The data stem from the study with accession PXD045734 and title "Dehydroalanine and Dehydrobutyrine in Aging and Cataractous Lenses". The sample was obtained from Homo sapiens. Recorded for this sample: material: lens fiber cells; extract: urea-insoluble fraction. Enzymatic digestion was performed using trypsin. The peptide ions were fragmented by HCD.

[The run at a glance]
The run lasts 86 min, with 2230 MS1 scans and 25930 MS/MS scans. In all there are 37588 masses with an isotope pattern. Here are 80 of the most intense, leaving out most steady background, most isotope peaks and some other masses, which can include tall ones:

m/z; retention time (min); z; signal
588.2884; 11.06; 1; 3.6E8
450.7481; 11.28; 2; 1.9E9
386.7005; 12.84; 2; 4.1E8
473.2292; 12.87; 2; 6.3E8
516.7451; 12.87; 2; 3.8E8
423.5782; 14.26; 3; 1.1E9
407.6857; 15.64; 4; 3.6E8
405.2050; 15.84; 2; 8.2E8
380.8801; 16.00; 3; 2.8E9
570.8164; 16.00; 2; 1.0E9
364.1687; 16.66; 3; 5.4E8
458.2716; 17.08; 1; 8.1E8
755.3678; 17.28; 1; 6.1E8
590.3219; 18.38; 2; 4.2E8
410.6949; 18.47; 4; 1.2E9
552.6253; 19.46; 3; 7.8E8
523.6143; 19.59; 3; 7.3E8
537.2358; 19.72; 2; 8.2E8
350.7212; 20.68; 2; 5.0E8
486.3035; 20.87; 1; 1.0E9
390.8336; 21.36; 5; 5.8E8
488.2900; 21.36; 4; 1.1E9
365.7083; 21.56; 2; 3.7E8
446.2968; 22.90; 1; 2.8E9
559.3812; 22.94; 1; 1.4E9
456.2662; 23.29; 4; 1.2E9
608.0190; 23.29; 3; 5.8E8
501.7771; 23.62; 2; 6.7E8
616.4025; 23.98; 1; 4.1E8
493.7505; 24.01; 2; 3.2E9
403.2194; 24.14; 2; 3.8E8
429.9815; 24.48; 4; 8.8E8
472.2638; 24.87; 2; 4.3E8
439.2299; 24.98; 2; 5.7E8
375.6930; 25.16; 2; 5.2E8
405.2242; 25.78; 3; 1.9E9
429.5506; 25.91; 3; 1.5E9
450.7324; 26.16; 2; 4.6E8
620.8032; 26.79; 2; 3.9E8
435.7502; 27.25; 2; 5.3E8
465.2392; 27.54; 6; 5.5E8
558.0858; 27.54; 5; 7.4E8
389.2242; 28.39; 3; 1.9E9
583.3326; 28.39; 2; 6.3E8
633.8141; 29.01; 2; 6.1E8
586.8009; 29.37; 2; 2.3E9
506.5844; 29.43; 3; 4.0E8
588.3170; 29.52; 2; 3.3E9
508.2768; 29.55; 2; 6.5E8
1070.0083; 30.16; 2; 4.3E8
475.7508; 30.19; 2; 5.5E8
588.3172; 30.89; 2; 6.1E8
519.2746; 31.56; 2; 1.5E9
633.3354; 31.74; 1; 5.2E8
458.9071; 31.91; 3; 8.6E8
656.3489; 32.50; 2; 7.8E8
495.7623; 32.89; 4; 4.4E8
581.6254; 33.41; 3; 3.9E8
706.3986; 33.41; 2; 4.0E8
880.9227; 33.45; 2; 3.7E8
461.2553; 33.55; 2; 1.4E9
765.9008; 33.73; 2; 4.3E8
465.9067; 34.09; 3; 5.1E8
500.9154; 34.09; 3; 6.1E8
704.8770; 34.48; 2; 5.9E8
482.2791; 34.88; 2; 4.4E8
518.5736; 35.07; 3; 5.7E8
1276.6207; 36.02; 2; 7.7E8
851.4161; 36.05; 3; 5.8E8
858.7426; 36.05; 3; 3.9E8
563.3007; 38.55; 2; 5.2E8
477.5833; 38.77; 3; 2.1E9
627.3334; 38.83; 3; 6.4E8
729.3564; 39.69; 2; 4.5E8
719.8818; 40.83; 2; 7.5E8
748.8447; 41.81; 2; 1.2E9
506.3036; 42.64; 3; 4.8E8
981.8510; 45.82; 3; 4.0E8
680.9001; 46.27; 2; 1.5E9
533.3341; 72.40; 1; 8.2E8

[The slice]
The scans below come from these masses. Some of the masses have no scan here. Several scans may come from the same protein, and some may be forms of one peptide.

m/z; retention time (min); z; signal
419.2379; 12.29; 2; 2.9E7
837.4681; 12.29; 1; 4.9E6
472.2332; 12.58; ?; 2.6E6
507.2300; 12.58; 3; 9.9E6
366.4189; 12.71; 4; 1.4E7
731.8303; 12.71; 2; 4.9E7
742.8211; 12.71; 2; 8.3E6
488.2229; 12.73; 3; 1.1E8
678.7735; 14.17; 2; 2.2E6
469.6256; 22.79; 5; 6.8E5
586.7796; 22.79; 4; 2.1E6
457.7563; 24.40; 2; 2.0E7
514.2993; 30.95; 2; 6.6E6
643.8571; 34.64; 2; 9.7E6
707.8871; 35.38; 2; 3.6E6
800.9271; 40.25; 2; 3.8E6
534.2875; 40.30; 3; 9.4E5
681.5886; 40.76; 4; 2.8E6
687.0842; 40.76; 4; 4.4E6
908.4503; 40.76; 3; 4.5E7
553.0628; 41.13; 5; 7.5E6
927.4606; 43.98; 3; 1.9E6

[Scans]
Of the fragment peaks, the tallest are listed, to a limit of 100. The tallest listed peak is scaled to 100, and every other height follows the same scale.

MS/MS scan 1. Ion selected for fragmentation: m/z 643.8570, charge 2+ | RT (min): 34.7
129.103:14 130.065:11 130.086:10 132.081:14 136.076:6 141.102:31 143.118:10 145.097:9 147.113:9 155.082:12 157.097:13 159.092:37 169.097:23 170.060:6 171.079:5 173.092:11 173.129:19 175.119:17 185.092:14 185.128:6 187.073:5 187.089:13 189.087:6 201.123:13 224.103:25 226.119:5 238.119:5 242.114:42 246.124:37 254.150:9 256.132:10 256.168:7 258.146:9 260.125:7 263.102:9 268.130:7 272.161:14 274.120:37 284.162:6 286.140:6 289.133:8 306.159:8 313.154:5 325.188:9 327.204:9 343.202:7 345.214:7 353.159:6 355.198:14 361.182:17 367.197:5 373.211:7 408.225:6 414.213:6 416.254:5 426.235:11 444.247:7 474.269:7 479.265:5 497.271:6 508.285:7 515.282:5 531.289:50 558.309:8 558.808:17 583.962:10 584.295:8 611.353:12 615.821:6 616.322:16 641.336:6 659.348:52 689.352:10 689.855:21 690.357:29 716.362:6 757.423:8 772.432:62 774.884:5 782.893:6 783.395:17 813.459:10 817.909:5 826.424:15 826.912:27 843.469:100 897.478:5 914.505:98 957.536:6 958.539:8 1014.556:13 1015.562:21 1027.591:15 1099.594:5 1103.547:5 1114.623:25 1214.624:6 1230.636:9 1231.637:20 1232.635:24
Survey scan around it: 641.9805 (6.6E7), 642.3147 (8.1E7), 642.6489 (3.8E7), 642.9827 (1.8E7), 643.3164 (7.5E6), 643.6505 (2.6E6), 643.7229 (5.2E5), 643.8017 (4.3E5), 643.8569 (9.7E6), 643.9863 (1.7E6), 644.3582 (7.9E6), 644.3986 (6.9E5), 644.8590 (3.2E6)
Matched peaks: [(145.097, "a2"), (155.082, "b2-H2O"), (173.092, "b2"), (173.129, "int. SL-CO"), (175.119, "y1"), (185.128, "int. LA"), (187.073, "int. GE"), (189.087, "int. TS"), (201.123, "int. SL"), (242.114, "b3-H2O"), (254.150, "int. SLA-H2O"), (256.168, "int. LAA"), (260.125, "b3"), (272.161, "int. SLA"), (345.214, "a4"), (355.198, "b4-H2O"), (361.182, "y3"), (373.211, "b4"), (416.254, "a5"), (426.235, "b5-H2O"), (444.247, "b5"), (474.269, "y4"), (497.271, "b6-H2O"), (515.282, "b6"), (531.289, "y5"), (641.336, "y6-H2O"), (659.348, "y6"), (772.432, "y7"), (843.469, "y8"), (897.478, "y9-NH3"), (914.505, "y9"), (1027.591, "y10"), (1114.623, "y11")]
Best match: ATSLAALQGLGER - 99%

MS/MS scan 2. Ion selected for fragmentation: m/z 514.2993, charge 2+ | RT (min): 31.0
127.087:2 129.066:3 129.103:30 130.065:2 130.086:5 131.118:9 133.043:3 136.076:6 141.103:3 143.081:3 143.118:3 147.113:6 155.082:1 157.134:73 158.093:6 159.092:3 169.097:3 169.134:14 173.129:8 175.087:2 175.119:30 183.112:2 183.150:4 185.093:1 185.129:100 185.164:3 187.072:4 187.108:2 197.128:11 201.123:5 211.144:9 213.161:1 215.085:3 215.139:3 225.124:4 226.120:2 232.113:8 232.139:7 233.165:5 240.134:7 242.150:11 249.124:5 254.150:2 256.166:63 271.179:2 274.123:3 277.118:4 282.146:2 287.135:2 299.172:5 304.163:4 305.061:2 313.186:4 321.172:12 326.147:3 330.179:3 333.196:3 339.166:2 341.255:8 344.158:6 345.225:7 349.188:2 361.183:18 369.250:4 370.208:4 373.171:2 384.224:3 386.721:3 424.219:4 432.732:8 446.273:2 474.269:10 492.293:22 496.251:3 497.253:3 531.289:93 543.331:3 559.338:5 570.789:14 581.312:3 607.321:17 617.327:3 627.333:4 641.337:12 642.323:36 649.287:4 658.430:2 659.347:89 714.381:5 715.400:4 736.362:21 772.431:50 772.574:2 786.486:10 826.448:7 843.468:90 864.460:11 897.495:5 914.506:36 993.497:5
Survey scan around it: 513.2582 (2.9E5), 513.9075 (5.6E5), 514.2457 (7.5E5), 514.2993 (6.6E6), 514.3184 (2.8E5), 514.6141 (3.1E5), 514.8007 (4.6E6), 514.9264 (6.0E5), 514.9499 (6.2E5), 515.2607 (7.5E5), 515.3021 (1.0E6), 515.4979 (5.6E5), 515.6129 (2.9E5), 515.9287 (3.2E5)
Against scan 1, the neutral mass is about 259.12 Da lighter. Recurring here: scan 1's y1, y3, y4, y5, y6, y7, y8 and y9. Shifted by that mass: scan 1's b5 to 185.129 (b2 here), b6 to 256.166 (b3 here).
Matched peaks: [(143.081, "int. AA"), (157.134, "a2"), (158.093, "y1-NH3"), (175.119, "y1"), (185.129, "b2"), (187.072, "int. GE"), (242.150, "int. LQ"), (256.166, "b3"), (287.135, "y2-NH3"), (299.172, "int. LQG"), (304.163, "y2"), (313.186, "int. ALQ"), (321.172, "y6-H2O++"), (330.179, "y6++"), (341.255, "a4"), (344.158, "y3-NH3"), (361.183, "y3"), (369.250, "b4"), (370.208, "int. ALQG"), (384.224, "int. AALQ"), (386.721, "y7++"), (474.269, "y4"), (531.289, "y5"), (641.337, "y6-H2O"), (642.323, "y6-NH3"), (659.347, "y6"), (772.431, "y7"), (826.448, "y8-NH3"), (843.468, "y8"), (914.506, "y9")]
Best match: LAALQGLGER - 99%

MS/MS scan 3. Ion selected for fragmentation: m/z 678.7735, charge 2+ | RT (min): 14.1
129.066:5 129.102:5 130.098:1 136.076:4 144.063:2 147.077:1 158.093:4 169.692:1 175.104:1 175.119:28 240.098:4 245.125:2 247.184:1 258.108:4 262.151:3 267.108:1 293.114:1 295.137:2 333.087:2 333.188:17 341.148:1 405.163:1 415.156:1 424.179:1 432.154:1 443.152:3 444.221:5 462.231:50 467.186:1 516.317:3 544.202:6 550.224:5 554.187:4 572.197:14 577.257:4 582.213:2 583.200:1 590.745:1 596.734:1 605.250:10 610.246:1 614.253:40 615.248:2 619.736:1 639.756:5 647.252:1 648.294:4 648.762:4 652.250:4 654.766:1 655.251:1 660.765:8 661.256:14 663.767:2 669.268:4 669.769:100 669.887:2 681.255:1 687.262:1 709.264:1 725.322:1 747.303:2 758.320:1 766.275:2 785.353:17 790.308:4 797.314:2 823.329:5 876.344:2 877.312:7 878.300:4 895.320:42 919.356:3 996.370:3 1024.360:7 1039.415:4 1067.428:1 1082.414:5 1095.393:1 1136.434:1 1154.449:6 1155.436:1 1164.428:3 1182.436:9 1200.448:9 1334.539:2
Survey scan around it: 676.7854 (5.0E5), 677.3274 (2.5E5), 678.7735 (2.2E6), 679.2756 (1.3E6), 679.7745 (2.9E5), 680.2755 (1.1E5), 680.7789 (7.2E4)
Matched peaks: no ion series assigned
Best match: no confident match

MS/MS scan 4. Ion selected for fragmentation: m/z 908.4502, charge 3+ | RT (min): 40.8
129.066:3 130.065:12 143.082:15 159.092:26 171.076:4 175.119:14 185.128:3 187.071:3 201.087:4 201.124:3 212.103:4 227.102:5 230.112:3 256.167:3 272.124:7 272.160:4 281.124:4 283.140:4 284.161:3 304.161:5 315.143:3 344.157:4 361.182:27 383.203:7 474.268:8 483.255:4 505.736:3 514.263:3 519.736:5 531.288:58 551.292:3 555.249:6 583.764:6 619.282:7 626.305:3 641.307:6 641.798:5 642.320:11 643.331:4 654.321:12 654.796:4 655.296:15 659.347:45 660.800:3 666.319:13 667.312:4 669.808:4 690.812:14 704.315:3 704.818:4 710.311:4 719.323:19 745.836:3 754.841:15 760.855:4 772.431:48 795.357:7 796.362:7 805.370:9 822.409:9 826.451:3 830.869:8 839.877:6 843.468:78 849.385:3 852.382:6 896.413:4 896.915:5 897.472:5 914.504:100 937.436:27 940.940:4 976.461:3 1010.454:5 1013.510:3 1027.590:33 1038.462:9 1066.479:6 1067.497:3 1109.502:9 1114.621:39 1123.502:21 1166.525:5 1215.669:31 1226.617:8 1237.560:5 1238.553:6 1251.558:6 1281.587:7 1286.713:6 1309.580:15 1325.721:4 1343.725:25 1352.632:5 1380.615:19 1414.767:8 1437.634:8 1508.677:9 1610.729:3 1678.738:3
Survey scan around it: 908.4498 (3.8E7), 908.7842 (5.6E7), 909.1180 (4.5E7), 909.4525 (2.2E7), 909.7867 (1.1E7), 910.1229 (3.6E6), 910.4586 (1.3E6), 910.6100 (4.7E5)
Compared with scan 1, this peptide measures about 1436.63 Da heavier. The peaks in common include that scan's y4, y5, y6, y7, y8, y9, y10 and y11.
Matched peaks: [(129.066, "int. AG"), (143.082, "b2"), (159.092, "Imm-W"), (175.119, "y1"), (185.128, "int. LA"), (187.071, "int. AD"), (201.087, "int. AE"), (201.124, "int. SL"), (212.103, "int. GAT-H2O"), (227.102, "int. EP"), (230.112, "int. GAT"), (256.167, "int. LAA"), (272.124, "b3"), (272.160, "int. SLA"), (304.161, "y2"), (315.143, "int. GWA"), (344.157, "y3-NH3"), (361.182, "y3"), (383.203, "int. PER"), (474.268, "y4"), (514.263, "y5-NH3"), (531.288, "y5"), (551.292, "int. PERPA"), (642.320, "y6-NH3"), (654.321, "b6"), (655.296, "b12++"), (659.347, "y6"), (666.319, "int. PERPAD"), (690.812, "b13++"), (710.311, "b14-H2O++"), (719.323, "b14++"), (745.836, "b15-H2O++"), (754.841, "b15++"), (772.431, "y7"), (796.362, "b16-H2O++"), (805.370, "b16++"), (822.409, "b8"), (839.877, "b17-H2O++"), (843.468, "y8"), (896.413, "b18-H2O++"), (896.915, "b18-NH3++"), (897.472, "y9-NH3"), (914.504, "y9"), (937.436, "b9"), (940.940, "b19++"), (976.461, "b20++"), (1027.590, "y10"), (1066.479, "b10"), (1114.621, "y11"), (1123.502, "b11"), (1215.669, "y12"), (1226.617, "y24++"), (1281.587, "a12"), (1286.713, "y13"), (1309.580, "b12"), (1325.721, "y14-H2O"), (1343.725, "y14"), (1380.615, "b13"), (1414.767, "y15"), (1437.634, "b14"), (1508.677, "b15"), (1678.738, "b17-H2O")]
Best match: AAEPERPADEGWAGATSLAALQGLGER - 99%

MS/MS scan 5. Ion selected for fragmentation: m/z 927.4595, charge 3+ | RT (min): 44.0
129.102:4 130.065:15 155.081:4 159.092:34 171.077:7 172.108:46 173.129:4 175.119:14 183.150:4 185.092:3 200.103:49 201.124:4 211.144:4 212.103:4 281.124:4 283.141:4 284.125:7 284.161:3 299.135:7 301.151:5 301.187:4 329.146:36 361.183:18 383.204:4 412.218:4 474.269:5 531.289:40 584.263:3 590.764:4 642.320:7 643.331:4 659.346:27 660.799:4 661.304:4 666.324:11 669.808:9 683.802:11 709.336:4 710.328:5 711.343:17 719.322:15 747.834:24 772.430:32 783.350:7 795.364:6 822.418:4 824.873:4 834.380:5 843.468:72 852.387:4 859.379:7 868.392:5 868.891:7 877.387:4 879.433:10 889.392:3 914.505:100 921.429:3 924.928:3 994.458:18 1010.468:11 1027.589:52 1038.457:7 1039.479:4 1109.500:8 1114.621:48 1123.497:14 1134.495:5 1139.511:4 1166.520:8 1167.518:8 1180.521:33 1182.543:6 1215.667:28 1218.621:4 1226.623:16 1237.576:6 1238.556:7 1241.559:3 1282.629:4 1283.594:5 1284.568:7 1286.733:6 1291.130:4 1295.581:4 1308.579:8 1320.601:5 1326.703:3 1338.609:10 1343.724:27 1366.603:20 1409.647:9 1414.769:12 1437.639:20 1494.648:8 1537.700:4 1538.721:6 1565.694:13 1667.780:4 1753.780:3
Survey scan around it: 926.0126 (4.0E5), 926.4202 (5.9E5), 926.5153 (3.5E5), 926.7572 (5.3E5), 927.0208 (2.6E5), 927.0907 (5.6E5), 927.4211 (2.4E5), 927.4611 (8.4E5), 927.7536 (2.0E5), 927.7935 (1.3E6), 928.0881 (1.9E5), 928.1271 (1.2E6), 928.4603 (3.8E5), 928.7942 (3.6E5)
Relative to scan 4, the neutral mass is about 57.03 Da heavier. Recurring here: that scan's y8, y9, y10, y11, y12, y14, y15 and y24++. Shifted by that mass: scan 4's b2 to 200.103, b3 to 329.146, b6 to 711.343, b8 to 879.433, b9 to 994.458.
Matched peaks: [(159.092, "Imm-W"), (172.108, "a2"), (173.129, "int. SL-CO"), (175.119, "y1"), (200.103, "b2"), (201.124, "int. SL"), (284.125, "int. PAD"), (301.151, "a3"), (329.146, "b3"), (361.183, "y3"), (383.204, "int. PER"), (474.269, "y4"), (531.289, "y5"), (590.764, "b11++"), (642.320, "y6-NH3"), (659.346, "y6"), (666.324, "int. PERPAD"), (683.802, "b12++"), (711.343, "b6"), (719.322, "b13++"), (747.834, "b14++"), (772.430, "y7"), (783.350, "b15++"), (824.873, "b16-H2O++"), (843.468, "y8"), (868.392, "b17-H2O++"), (868.891, "b17-H2O++ isotope"), (877.387, "b17++"), (879.433, "b8"), (914.505, "y9"), (924.928, "b18-H2O++"), (994.458, "b9"), (1027.589, "y10"), (1114.621, "y11"), (1123.497, "b10"), (1180.521, "b11"), (1215.667, "y12"), (1226.623, "y24++"), (1282.629, "y25-NH3++"), (1291.130, "y25++"), (1326.703, "y14-NH3"), (1338.609, "a12"), (1343.724, "y14"), (1366.603, "b12"), (1409.647, "a13"), (1414.769, "y15"), (1437.639, "b13"), (1494.648, "b14"), (1537.700, "a15"), (1565.694, "b15"), (1753.780, "b17")]
Best match: [Carbamidomethyl]-AAEPERPADEGWAGATSLAALQGLGER - 65%

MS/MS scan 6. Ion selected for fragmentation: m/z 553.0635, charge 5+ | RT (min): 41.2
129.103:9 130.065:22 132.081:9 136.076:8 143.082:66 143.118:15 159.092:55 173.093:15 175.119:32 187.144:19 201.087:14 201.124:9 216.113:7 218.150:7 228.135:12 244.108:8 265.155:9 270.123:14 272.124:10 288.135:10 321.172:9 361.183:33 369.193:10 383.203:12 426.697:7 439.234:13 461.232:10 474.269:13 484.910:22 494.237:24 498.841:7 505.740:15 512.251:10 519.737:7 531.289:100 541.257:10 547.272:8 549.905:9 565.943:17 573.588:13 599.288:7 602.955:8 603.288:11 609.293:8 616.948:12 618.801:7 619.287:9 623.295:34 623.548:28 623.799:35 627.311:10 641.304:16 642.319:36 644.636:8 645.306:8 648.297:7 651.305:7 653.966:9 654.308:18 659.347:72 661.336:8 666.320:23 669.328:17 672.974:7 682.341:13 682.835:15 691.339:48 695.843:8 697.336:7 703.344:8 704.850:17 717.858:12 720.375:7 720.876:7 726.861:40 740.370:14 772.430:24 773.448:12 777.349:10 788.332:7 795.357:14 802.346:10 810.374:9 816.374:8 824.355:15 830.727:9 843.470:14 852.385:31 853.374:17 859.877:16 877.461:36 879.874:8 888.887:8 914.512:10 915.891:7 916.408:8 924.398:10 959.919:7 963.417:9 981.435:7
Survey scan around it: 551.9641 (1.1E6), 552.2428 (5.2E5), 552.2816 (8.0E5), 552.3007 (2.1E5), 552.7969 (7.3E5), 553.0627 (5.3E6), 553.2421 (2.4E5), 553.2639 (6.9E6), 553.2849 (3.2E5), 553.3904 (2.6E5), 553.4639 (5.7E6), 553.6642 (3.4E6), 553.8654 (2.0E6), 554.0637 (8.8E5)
Matched peaks: no ion series assigned
Best match: no confident match

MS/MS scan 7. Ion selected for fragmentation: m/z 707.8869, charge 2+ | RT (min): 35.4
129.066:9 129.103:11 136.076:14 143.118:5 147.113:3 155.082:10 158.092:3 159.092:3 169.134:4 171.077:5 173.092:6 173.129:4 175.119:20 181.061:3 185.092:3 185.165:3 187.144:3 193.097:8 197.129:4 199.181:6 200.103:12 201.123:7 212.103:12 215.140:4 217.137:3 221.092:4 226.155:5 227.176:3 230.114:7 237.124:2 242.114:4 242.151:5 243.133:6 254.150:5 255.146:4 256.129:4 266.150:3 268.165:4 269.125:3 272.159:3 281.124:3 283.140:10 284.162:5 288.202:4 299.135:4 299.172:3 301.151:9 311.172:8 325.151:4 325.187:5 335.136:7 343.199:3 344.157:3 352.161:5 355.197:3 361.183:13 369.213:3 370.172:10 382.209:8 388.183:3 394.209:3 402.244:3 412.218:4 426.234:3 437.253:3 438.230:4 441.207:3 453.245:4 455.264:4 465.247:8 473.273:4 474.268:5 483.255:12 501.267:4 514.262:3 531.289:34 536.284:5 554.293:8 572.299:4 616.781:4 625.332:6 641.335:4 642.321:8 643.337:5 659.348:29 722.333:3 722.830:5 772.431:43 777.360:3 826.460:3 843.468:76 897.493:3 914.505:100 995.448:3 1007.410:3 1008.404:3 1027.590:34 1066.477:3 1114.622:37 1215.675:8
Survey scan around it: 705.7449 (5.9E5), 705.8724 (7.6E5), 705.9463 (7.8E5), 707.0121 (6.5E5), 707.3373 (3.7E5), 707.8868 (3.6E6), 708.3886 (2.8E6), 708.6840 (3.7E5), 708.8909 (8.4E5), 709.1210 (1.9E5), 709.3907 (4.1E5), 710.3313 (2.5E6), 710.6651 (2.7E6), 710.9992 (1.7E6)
Relative to scan 1, this peptide measures about 128.06 Da heavier. Shared peaks include that scan's y4, y5, y6, y7, y8, y9, y10 and y11. Moved by the same mass: scan 1's b2 to 301.151 (b4 here), b3 to 388.183 (b5 here), b4 to 501.267 (b6 here), b5 to 572.299 (b7 here), b6 to 643.337 (b8 here).
Matched peaks: [(129.066, "b2"), (155.082, "int. AT-H2O"), (158.092, "y1-NH3"), (173.092, "int. AT"), (173.129, "int. SL-CO"), (175.119, "y1"), (200.103, "b3"), (201.123, "int. SL"), (212.103, "int. GAT-H2O"), (230.114, "int. GAT"), (242.151, "int. LQ"), (254.150, "int. SLA-H2O"), (272.159, "int. SLA"), (283.140, "b4-H2O"), (299.172, "int. LQG"), (301.151, "b4"), (343.199, "int. SLAA"), (344.157, "y3-NH3"), (361.183, "y3"), (370.172, "b5-H2O"), (388.183, "b5"), (473.273, "a6"), (474.268, "y4"), (483.255, "b6-H2O"), (501.267, "b6"), (514.262, "y5-NH3"), (531.289, "y5"), (554.293, "b7-H2O"), (572.299, "b7"), (625.332, "b8-H2O"), (641.335, "y6-H2O"), (642.321, "y6-NH3"), (643.337, "b8"), (659.348, "y6"), (772.431, "y7"), (843.468, "y8"), (914.505, "y9"), (1027.590, "y10"), (1114.622, "y11"), (1215.675, "y12")]
Best match: AGATSLAALQGLGER - 99%

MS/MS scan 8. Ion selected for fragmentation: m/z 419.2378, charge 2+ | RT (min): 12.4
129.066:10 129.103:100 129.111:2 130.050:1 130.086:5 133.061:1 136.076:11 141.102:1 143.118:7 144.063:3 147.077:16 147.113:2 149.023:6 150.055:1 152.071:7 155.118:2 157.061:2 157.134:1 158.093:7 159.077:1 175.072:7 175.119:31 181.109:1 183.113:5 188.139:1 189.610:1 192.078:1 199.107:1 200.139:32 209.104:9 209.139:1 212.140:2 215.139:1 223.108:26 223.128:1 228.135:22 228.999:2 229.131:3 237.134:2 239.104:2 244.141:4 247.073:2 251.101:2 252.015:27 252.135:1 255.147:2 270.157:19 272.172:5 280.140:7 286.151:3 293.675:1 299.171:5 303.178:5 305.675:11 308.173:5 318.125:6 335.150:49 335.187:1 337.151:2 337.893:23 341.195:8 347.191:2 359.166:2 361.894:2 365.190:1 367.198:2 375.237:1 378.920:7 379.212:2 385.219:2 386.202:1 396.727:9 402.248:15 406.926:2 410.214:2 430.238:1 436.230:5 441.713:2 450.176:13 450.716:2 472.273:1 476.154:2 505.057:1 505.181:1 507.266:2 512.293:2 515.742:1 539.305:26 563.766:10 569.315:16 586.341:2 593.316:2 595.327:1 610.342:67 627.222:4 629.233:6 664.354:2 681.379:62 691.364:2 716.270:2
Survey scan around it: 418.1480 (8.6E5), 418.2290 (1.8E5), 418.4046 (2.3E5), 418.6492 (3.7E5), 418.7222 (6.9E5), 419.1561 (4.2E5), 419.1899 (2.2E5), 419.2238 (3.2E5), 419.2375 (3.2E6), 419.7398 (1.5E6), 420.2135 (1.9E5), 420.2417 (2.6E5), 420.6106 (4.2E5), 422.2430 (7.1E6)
Matched peaks: [(129.103, "a1"), (158.093, "y1-NH3"), (175.119, "y1"), (181.109, "int. AH-CO"), (200.139, "a2"), (209.104, "int. AH"), (209.139, "int. HV-CO"), (228.135, "b2"), (237.134, "int. HV"), (270.157, "y4++"), (280.140, "int. AAH"), (286.151, "y2-NH3"), (299.171, "b3"), (303.178, "y2"), (305.675, "y5++"), (308.173, "int. AHV"), (341.195, "y6++"), (379.212, "int. AAHV"), (385.219, "y3-NH3"), (402.248, "y3"), (436.230, "b4"), (539.305, "y4"), (593.316, "y5-NH3"), (610.342, "y5"), (664.354, "y6-NH3"), (681.379, "y6")]
Best match: [Carbamidomethyl]-VAAHVQR - 85%

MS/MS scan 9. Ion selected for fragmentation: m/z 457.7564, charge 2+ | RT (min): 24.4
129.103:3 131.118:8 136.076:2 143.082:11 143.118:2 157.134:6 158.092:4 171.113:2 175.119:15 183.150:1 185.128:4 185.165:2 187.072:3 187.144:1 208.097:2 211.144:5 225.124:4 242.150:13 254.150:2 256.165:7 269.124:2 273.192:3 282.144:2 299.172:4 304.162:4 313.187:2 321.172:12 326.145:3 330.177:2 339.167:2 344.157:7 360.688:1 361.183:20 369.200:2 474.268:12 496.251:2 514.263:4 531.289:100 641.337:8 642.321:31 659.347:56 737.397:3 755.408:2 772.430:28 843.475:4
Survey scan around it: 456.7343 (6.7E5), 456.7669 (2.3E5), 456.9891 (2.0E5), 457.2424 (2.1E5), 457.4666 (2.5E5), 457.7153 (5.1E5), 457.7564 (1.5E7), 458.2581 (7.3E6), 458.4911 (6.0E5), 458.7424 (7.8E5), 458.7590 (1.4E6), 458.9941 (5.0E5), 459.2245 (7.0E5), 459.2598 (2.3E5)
Against scan 2, the neutral mass is about 113.09 Da lighter. Shared peaks include that scan's y2, y3, y4, y5, y6, y6++, y7 and y8. Moved by the same mass: scan 2's b3 to 143.082 (b2 here), b4 to 256.165 (b3 here).
Matched peaks: [(143.082, "b2"), (143.118, "int. GL-CO"), (157.134, "int. AL-CO"), (158.092, "y1-NH3"), (171.113, "int. GL"), (175.119, "y1"), (185.128, "int. AL"), (187.072, "int. GE"), (242.150, "int. LQ"), (256.165, "b3"), (299.172, "int. LQG"), (304.162, "y2"), (313.187, "int. ALQ"), (321.172, "y6-H2O++"), (330.177, "y6++"), (344.157, "y3-NH3"), (361.183, "y3"), (474.268, "y4"), (514.263, "y5-NH3"), (531.289, "y5"), (641.337, "y6-H2O"), (642.321, "y6-NH3"), (659.347, "y6"), (755.408, "y7-NH3"), (772.430, "y7"), (843.475, "y8")]
Best match: AALQGLGER - 99%

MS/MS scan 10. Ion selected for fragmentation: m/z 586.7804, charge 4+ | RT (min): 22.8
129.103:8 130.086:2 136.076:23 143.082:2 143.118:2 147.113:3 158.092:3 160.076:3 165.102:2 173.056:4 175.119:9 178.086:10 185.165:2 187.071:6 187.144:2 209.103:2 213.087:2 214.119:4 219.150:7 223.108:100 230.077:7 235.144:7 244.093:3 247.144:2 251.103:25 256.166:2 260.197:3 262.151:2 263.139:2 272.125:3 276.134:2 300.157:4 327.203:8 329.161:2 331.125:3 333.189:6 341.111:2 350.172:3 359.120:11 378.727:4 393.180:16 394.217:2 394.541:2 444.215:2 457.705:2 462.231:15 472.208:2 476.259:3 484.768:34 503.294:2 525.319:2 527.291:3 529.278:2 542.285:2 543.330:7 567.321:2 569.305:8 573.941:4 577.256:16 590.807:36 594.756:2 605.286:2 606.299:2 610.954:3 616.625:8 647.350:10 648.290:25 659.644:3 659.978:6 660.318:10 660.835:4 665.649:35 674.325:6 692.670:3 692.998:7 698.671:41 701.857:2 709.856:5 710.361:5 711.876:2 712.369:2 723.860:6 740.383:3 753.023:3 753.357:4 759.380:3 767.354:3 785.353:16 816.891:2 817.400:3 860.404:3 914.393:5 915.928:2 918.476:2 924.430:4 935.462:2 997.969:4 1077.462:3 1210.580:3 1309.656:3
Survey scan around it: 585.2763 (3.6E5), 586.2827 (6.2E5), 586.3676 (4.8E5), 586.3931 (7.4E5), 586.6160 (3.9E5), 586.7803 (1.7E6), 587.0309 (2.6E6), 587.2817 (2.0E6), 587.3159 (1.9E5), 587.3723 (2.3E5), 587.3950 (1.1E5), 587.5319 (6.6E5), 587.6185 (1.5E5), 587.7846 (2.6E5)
Matched peaks: [(136.076, "Imm-Y"), (158.092, "y1-NH3"), (175.119, "y1"), (187.071, "int. AD"), (209.103, "int. HA"), (219.150, "int. VF-CO"), (223.108, "a2"), (235.144, "int. YV-CO"), (247.144, "int. VF"), (251.103, "b2"), (262.151, "y2"), (263.139, "int. YV"), (276.134, "int. FQ"), (333.189, "y3"), (350.172, "b3"), (393.180, "y7++"), (444.215, "y4-H2O"), (457.705, "y8++"), (462.231, "y4"), (573.941, "y14+++"), (577.256, "y5"), (594.756, "y10-NH3++"), (616.625, "y15+++"), (648.290, "y6"), (665.649, "y16+++"), (698.671, "y17+++"), (753.023, "y18+++"), (753.357, "y18+++ isotope"), (785.353, "y7"), (860.404, "y14++"), (914.393, "y8"), (915.928, "y15-NH3++"), (924.430, "y15++"), (997.969, "y16++"), (1077.462, "y9")]
Best match: SYVFQTRKEQYEHADEASR - 99%

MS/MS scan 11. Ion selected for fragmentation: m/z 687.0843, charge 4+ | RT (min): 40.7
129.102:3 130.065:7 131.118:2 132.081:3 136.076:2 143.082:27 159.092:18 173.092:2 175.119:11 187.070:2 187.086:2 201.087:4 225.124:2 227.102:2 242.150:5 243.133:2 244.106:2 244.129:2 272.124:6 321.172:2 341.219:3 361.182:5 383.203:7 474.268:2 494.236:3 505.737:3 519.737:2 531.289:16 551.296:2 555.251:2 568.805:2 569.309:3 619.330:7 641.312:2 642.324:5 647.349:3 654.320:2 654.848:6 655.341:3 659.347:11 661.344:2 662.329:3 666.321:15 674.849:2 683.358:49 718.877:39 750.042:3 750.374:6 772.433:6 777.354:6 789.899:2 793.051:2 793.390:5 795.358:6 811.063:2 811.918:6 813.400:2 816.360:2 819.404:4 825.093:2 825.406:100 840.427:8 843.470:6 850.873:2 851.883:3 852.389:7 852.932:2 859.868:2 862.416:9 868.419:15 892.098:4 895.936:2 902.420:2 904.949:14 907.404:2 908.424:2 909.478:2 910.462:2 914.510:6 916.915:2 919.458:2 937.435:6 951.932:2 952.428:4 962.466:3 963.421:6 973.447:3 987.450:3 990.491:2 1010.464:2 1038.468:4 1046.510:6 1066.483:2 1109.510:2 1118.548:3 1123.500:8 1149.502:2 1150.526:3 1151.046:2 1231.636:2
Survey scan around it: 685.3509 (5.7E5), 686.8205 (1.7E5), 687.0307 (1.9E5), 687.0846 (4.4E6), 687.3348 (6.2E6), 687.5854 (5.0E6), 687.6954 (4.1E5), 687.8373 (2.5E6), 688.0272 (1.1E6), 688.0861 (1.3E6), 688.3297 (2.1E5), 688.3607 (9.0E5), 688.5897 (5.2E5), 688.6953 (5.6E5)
Matched peaks: no ion series assigned
Best match: unassigned

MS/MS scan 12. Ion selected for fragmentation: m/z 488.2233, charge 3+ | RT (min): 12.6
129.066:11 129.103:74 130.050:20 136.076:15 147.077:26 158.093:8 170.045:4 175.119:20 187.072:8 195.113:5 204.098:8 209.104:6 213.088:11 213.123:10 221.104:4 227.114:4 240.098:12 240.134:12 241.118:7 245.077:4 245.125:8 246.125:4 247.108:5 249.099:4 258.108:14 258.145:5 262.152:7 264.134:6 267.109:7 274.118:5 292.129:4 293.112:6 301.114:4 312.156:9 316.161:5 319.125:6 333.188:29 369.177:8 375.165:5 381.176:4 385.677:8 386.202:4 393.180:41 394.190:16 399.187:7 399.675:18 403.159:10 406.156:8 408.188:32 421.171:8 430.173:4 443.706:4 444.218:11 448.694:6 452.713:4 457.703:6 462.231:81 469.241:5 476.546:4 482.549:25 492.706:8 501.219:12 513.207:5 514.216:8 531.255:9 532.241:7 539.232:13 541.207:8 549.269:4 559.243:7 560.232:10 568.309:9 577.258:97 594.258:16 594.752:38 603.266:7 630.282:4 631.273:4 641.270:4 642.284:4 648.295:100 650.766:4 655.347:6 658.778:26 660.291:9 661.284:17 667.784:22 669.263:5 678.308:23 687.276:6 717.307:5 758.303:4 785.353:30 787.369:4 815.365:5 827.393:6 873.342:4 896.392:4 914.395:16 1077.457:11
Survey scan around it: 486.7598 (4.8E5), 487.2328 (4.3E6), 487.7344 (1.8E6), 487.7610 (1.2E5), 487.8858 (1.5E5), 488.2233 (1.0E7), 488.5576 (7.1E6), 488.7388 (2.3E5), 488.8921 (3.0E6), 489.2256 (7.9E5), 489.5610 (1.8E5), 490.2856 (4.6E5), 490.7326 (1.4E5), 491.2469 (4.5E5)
Against scan 10, the neutral mass is about 881.44 Da lighter. Shared peaks include scan 10's y4, y5, y6, y7, y7++, y8, y8++ and y9.
Matched peaks: [(136.076, "Imm-Y"), (158.093, "y1-NH3"), (175.119, "y1"), (187.072, "int. AD"), (209.104, "int. HA"), (240.098, "int. EQ-H2O"), (240.134, "b2-H2O"), (241.118, "b2-NH3"), (245.077, "int. DE"), (245.125, "y2-NH3"), (249.099, "int. EH-H2O"), (258.108, "int. EQ"), (258.145, "b2"), (262.152, "y2"), (264.134, "int. QY-CO"), (267.109, "int. EH"), (292.129, "int. QY"), (293.112, "int. YE"), (316.161, "y3-NH3"), (333.188, "y3"), (369.177, "b3-NH3"), (386.202, "b3"), (393.180, "y7++"), (399.187, "b6-H2O++"), (399.675, "b6-NH3++"), (403.159, "int. EQY-H2O"), (408.188, "b6++"), (421.171, "int. EQY"), (430.173, "int. YEH"), (443.706, "b7++"), (444.218, "y4-H2O"), (448.694, "y8-H2O++"), (457.703, "y8++"), (462.231, "y4"), (482.549, "precursor-NH3+++"), (492.706, "b8-NH3++"), (501.219, "b8++"), (531.255, "b4-H2O"), (532.241, "b4-NH3"), (539.232, "y9++"), (549.269, "b4"), (559.243, "y5-H2O"), (560.232, "y5-NH3"), (577.258, "y5"), (594.258, "y10-H2O++"), (594.752, "y10-NH3++"), (603.266, "y10++"), (630.282, "y6-H2O"), (631.273, "y6-NH3"), (648.295, "y6"), (658.778, "y11-H2O++"), (661.284, "b5-NH3"), (667.784, "y11++"), (678.308, "b5"), (785.353, "y7"), (787.369, "a6"), (815.365, "b6"), (896.392, "y8-H2O"), (914.395, "y8"), (1077.457, "y9")]
Best match: KEQYEHADEASR - 99%

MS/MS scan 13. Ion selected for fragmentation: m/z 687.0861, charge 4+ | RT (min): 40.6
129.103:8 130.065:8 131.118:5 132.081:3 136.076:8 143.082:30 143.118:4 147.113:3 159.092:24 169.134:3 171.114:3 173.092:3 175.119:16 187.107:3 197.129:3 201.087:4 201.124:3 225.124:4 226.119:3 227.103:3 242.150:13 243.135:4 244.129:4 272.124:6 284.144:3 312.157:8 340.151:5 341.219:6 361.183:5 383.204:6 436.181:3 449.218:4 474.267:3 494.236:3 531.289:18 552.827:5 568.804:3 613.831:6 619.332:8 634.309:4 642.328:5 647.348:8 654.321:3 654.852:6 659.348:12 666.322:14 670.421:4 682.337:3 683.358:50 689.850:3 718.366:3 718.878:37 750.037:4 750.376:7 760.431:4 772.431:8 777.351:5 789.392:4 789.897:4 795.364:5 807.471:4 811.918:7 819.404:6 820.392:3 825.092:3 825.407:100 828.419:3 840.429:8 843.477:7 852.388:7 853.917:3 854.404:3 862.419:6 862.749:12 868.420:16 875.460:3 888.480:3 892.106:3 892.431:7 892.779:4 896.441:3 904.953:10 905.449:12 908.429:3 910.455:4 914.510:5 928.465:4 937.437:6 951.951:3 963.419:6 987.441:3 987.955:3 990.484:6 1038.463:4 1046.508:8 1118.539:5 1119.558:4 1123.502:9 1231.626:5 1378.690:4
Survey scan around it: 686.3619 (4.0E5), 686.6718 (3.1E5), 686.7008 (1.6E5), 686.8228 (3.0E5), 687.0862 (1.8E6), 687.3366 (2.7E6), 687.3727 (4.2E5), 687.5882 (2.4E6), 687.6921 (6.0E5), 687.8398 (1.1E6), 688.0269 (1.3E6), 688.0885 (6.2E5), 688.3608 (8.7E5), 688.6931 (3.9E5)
Matched peaks: no ion series assigned
Best match: unassigned

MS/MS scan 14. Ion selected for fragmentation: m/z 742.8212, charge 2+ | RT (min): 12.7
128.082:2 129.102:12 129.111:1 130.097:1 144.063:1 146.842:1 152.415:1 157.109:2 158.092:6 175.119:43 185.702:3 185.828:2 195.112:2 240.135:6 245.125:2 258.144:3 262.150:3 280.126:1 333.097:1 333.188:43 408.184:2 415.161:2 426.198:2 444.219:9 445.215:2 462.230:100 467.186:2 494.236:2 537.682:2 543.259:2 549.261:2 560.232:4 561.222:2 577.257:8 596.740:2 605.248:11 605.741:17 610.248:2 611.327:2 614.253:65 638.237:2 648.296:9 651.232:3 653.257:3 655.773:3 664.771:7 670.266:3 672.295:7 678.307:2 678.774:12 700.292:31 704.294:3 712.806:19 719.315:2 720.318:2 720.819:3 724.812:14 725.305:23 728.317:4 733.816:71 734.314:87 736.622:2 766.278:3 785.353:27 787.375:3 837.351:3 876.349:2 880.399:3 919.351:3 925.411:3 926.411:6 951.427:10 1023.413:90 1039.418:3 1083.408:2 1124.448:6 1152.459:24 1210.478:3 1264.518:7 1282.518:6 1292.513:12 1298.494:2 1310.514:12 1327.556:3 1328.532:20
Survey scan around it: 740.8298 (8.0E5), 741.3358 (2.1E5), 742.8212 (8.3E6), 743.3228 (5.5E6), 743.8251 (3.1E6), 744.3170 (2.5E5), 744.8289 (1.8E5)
Relative to scan 12, this peptide measures about 21.98 Da heavier. Recurring here: scan 12's b4, y1, y2, y3, y4, y5, y6 and y7. Moved by the same mass, divided by the ion's charge: that scan's b5 to 700.292, b6 to 837.351, y10++ to 614.253, y11++ to 678.774.
Matched peaks: [(157.109, "y1-H2O"), (158.092, "y1-NH3"), (175.119, "y1"), (240.135, "b2-H2O"), (245.125, "y2-NH3"), (258.144, "b2"), (262.150, "y2"), (333.188, "y3"), (444.219, "y4-H2O"), (462.230, "y4"), (549.261, "b4"), (560.232, "y5-NH3"), (577.257, "y5"), (605.248, "y10-H2O++"), (605.741, "y10-NH3++"), (614.253, "y10++"), (648.296, "y6"), (655.773, "b11++"), (670.266, "y11-NH3++"), (672.295, "a5"), (678.774, "y11++"), (700.292, "b5"), (733.816, "precursor-H2O++"), (734.314, "precursor-NH3++"), (785.353, "y7"), (837.351, "b6"), (919.351, "y8-NH3"), (1023.413, "b8"), (1152.459, "b9"), (1210.478, "y10-NH3"), (1292.513, "b11-H2O"), (1310.514, "b11")]
Best match: KEQYEHADEASR + a sodium ion in place of a proton (+21.982 Da) (site open) - 90%

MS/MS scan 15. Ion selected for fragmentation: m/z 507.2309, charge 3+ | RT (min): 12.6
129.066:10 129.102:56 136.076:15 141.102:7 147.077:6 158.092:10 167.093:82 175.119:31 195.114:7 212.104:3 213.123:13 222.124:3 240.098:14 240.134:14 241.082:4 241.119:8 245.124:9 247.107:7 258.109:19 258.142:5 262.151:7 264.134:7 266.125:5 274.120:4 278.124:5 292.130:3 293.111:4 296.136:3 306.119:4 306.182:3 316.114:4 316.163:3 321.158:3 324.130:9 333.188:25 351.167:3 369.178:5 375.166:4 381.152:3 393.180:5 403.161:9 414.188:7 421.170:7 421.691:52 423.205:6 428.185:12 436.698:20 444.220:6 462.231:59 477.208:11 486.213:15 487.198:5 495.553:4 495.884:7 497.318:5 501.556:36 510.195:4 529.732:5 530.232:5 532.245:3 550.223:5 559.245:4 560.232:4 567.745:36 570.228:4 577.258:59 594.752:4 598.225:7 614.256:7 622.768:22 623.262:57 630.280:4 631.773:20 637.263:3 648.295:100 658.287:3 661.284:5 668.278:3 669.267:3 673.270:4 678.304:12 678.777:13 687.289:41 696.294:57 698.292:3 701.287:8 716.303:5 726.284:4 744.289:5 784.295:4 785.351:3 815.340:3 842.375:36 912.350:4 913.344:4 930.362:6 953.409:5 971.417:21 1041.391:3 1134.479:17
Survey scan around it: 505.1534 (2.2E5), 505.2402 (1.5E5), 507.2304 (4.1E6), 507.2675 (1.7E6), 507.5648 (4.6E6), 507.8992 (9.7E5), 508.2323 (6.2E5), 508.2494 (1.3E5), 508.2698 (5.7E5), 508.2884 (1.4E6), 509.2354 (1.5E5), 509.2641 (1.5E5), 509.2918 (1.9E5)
Against scan 12, this peptide measures about 57.02 Da heavier. Shared peaks include that scan's b2, b5, y1, y2, y3, y4, y5 and y6. Shifted by that mass, divided by the ion's charge: that scan's b6++ to 436.698, b8++ to 529.732, y7 to 842.375, y7++ to 421.691, y8 to 971.417.
Matched peaks: [(136.076, "Imm-Y"), (158.092, "y1-NH3"), (175.119, "y1"), (240.098, "int. EQ-H2O"), (240.134, "b2-H2O"), (241.119, "b2-NH3"), (245.124, "y2-NH3"), (258.109, "int. EQ"), (258.142, "b2"), (262.151, "y2"), (264.134, "int. QY-CO"), (266.125, "int. H[Carbamidomethyl]A"), (292.130, "int. QY"), (293.111, "int. YE"), (296.136, "int. EH[Carbamidomethyl]-CO"), (306.119, "int. EH[Carbamidomethyl]-H2O"), (316.114, "int. ADE"), (316.163, "y3-NH3"), (324.130, "int. EH[Carbamidomethyl]"), (333.188, "y3"), (369.178, "b3-NH3"), (381.152, "int. H[Carbamidomethyl]AD"), (403.161, "int. EQY-H2O"), (421.170, "int. EQY"), (421.691, "y7++"), (428.185, "b6-NH3++"), (436.698, "b6++"), (444.220, "y4-H2O"), (462.231, "y4"), (477.208, "y8-H2O++"), (486.213, "y8++"), (501.556, "precursor-NH3+++"), (510.195, "int. EH[Carbamidomethyl]AD"), (529.732, "b8++"), (530.232, "b8++ isotope"), (532.245, "b4-NH3"), (559.245, "y5-H2O"), (560.232, "y5-NH3"), (567.745, "y9++"), (577.258, "y5"), (622.768, "y10-H2O++"), (623.262, "y10-NH3++"), (630.280, "y6-H2O"), (631.773, "y10++"), (648.295, "y6"), (661.284, "b5-NH3"), (678.304, "b5"), (687.289, "y11-H2O++"), (696.294, "y11++"), (842.375, "y7"), (953.409, "y8-H2O"), (971.417, "y8"), (1134.479, "y9")]
Best match: KEQYEH[Carbamidomethyl]ADEASR - 75%

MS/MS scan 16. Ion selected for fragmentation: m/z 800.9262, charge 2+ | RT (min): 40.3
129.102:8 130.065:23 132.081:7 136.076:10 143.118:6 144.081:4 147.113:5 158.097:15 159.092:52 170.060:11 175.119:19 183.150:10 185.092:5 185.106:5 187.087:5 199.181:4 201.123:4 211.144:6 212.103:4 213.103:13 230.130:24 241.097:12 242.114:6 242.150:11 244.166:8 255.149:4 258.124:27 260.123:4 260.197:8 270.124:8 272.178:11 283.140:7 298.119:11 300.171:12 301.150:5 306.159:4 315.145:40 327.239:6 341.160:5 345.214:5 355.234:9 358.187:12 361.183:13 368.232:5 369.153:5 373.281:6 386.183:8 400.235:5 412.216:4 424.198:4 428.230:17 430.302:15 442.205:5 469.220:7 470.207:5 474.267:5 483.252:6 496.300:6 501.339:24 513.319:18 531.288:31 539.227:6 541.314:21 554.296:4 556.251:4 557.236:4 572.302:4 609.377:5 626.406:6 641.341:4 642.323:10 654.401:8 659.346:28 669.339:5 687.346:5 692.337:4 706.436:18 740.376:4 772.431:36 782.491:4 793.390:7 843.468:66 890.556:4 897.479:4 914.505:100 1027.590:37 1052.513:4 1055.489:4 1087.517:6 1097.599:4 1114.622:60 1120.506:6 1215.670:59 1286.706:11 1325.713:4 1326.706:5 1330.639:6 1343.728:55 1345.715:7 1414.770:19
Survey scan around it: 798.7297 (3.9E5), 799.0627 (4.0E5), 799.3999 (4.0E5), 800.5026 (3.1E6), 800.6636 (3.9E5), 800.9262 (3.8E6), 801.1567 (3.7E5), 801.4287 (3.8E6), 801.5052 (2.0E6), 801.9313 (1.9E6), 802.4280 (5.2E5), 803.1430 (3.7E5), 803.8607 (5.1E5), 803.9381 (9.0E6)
Relative to scan 7, the neutral mass is about 186.08 Da heavier. Recurring here: scan 7's y5, y6, y7, y8, y9, y10, y11 and y12. Shifted by that mass: scan 7's b2 to 315.145 (b3 here), b3 to 386.183 (b4 here), b6 to 687.346 (b7 here).
Matched peaks: [(159.092, "Imm-W"), (175.119, "y1"), (201.123, "int. SL"), (230.130, "a2"), (242.114, "int. ATS-H2O"), (242.150, "int. LQ"), (258.124, "b2"), (260.123, "int. ATS"), (301.150, "int. AGAT"), (315.145, "b3"), (358.187, "a4"), (361.183, "y3"), (386.183, "b4"), (469.220, "b5-H2O"), (474.267, "y4"), (531.288, "y5"), (556.251, "b6-H2O"), (641.341, "y6-H2O"), (642.323, "y6-NH3"), (659.346, "y6"), (669.339, "b7-H2O"), (687.346, "b7"), (740.376, "b8-H2O"), (772.431, "y7"), (843.468, "y8"), (897.479, "y9-NH3"), (914.505, "y9"), (1027.590, "y10"), (1097.599, "y11-NH3"), (1114.622, "y11"), (1215.670, "y12"), (1286.706, "y13"), (1325.713, "y14-H2O"), (1326.706, "y14-NH3"), (1343.728, "y14"), (1414.770, "y15")]
Best match: WAGATSLAALQGLGER - 99%

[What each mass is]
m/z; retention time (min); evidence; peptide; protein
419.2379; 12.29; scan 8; [Carbamidomethyl]-VAAHVQR; BFSP1
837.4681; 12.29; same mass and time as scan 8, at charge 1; [Carbamidomethyl]-VAAHVQR; BFSP1
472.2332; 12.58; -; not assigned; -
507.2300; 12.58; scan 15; KEQYEH[Carbamidomethyl]ADEASR (uncertain); BFSP1, if the peptide is right
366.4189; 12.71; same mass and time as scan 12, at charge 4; KEQYEHADEASR; BFSP1
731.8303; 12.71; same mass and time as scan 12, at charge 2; KEQYEHADEASR; BFSP1
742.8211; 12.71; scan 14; KEQYEHADEASR plus a sodium ion in place of a proton (+21.982 Da), site not determined; BFSP1
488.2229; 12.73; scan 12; KEQYEHADEASR; BFSP1
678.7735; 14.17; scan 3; not assigned; -
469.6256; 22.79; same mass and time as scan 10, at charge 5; SYVFQTRKEQYEHADEASR; BFSP1
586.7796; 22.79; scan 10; SYVFQTRKEQYEHADEASR; BFSP1
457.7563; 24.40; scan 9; AALQGLGER; BFSP1
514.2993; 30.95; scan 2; LAALQGLGER; BFSP1
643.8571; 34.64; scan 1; ATSLAALQGLGER; BFSP1
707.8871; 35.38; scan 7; AGATSLAALQGLGER; BFSP1
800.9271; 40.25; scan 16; WAGATSLAALQGLGER; BFSP1
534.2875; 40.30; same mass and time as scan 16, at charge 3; WAGATSLAALQGLGER; BFSP1
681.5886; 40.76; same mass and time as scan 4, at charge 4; AAEPERPADEGWAGATSLAALQGLGER; BFSP1
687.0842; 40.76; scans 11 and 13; not assigned; -
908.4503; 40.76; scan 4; AAEPERPADEGWAGATSLAALQGLGER; BFSP1
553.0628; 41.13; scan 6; not assigned; -
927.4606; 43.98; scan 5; [Carbamidomethyl]-AAEPERPADEGWAGATSLAALQGLGER (uncertain); BFSP1, if the peptide is right

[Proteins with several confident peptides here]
- Scans 1, 2, 4, 7, 8, 9, 10, 12, 14 and 16: 9 peptides of Filensin (BFSP1, Q12934). These scans cover residues 5-57 of its 665 residues. Scans 5 and 15 may belong here too.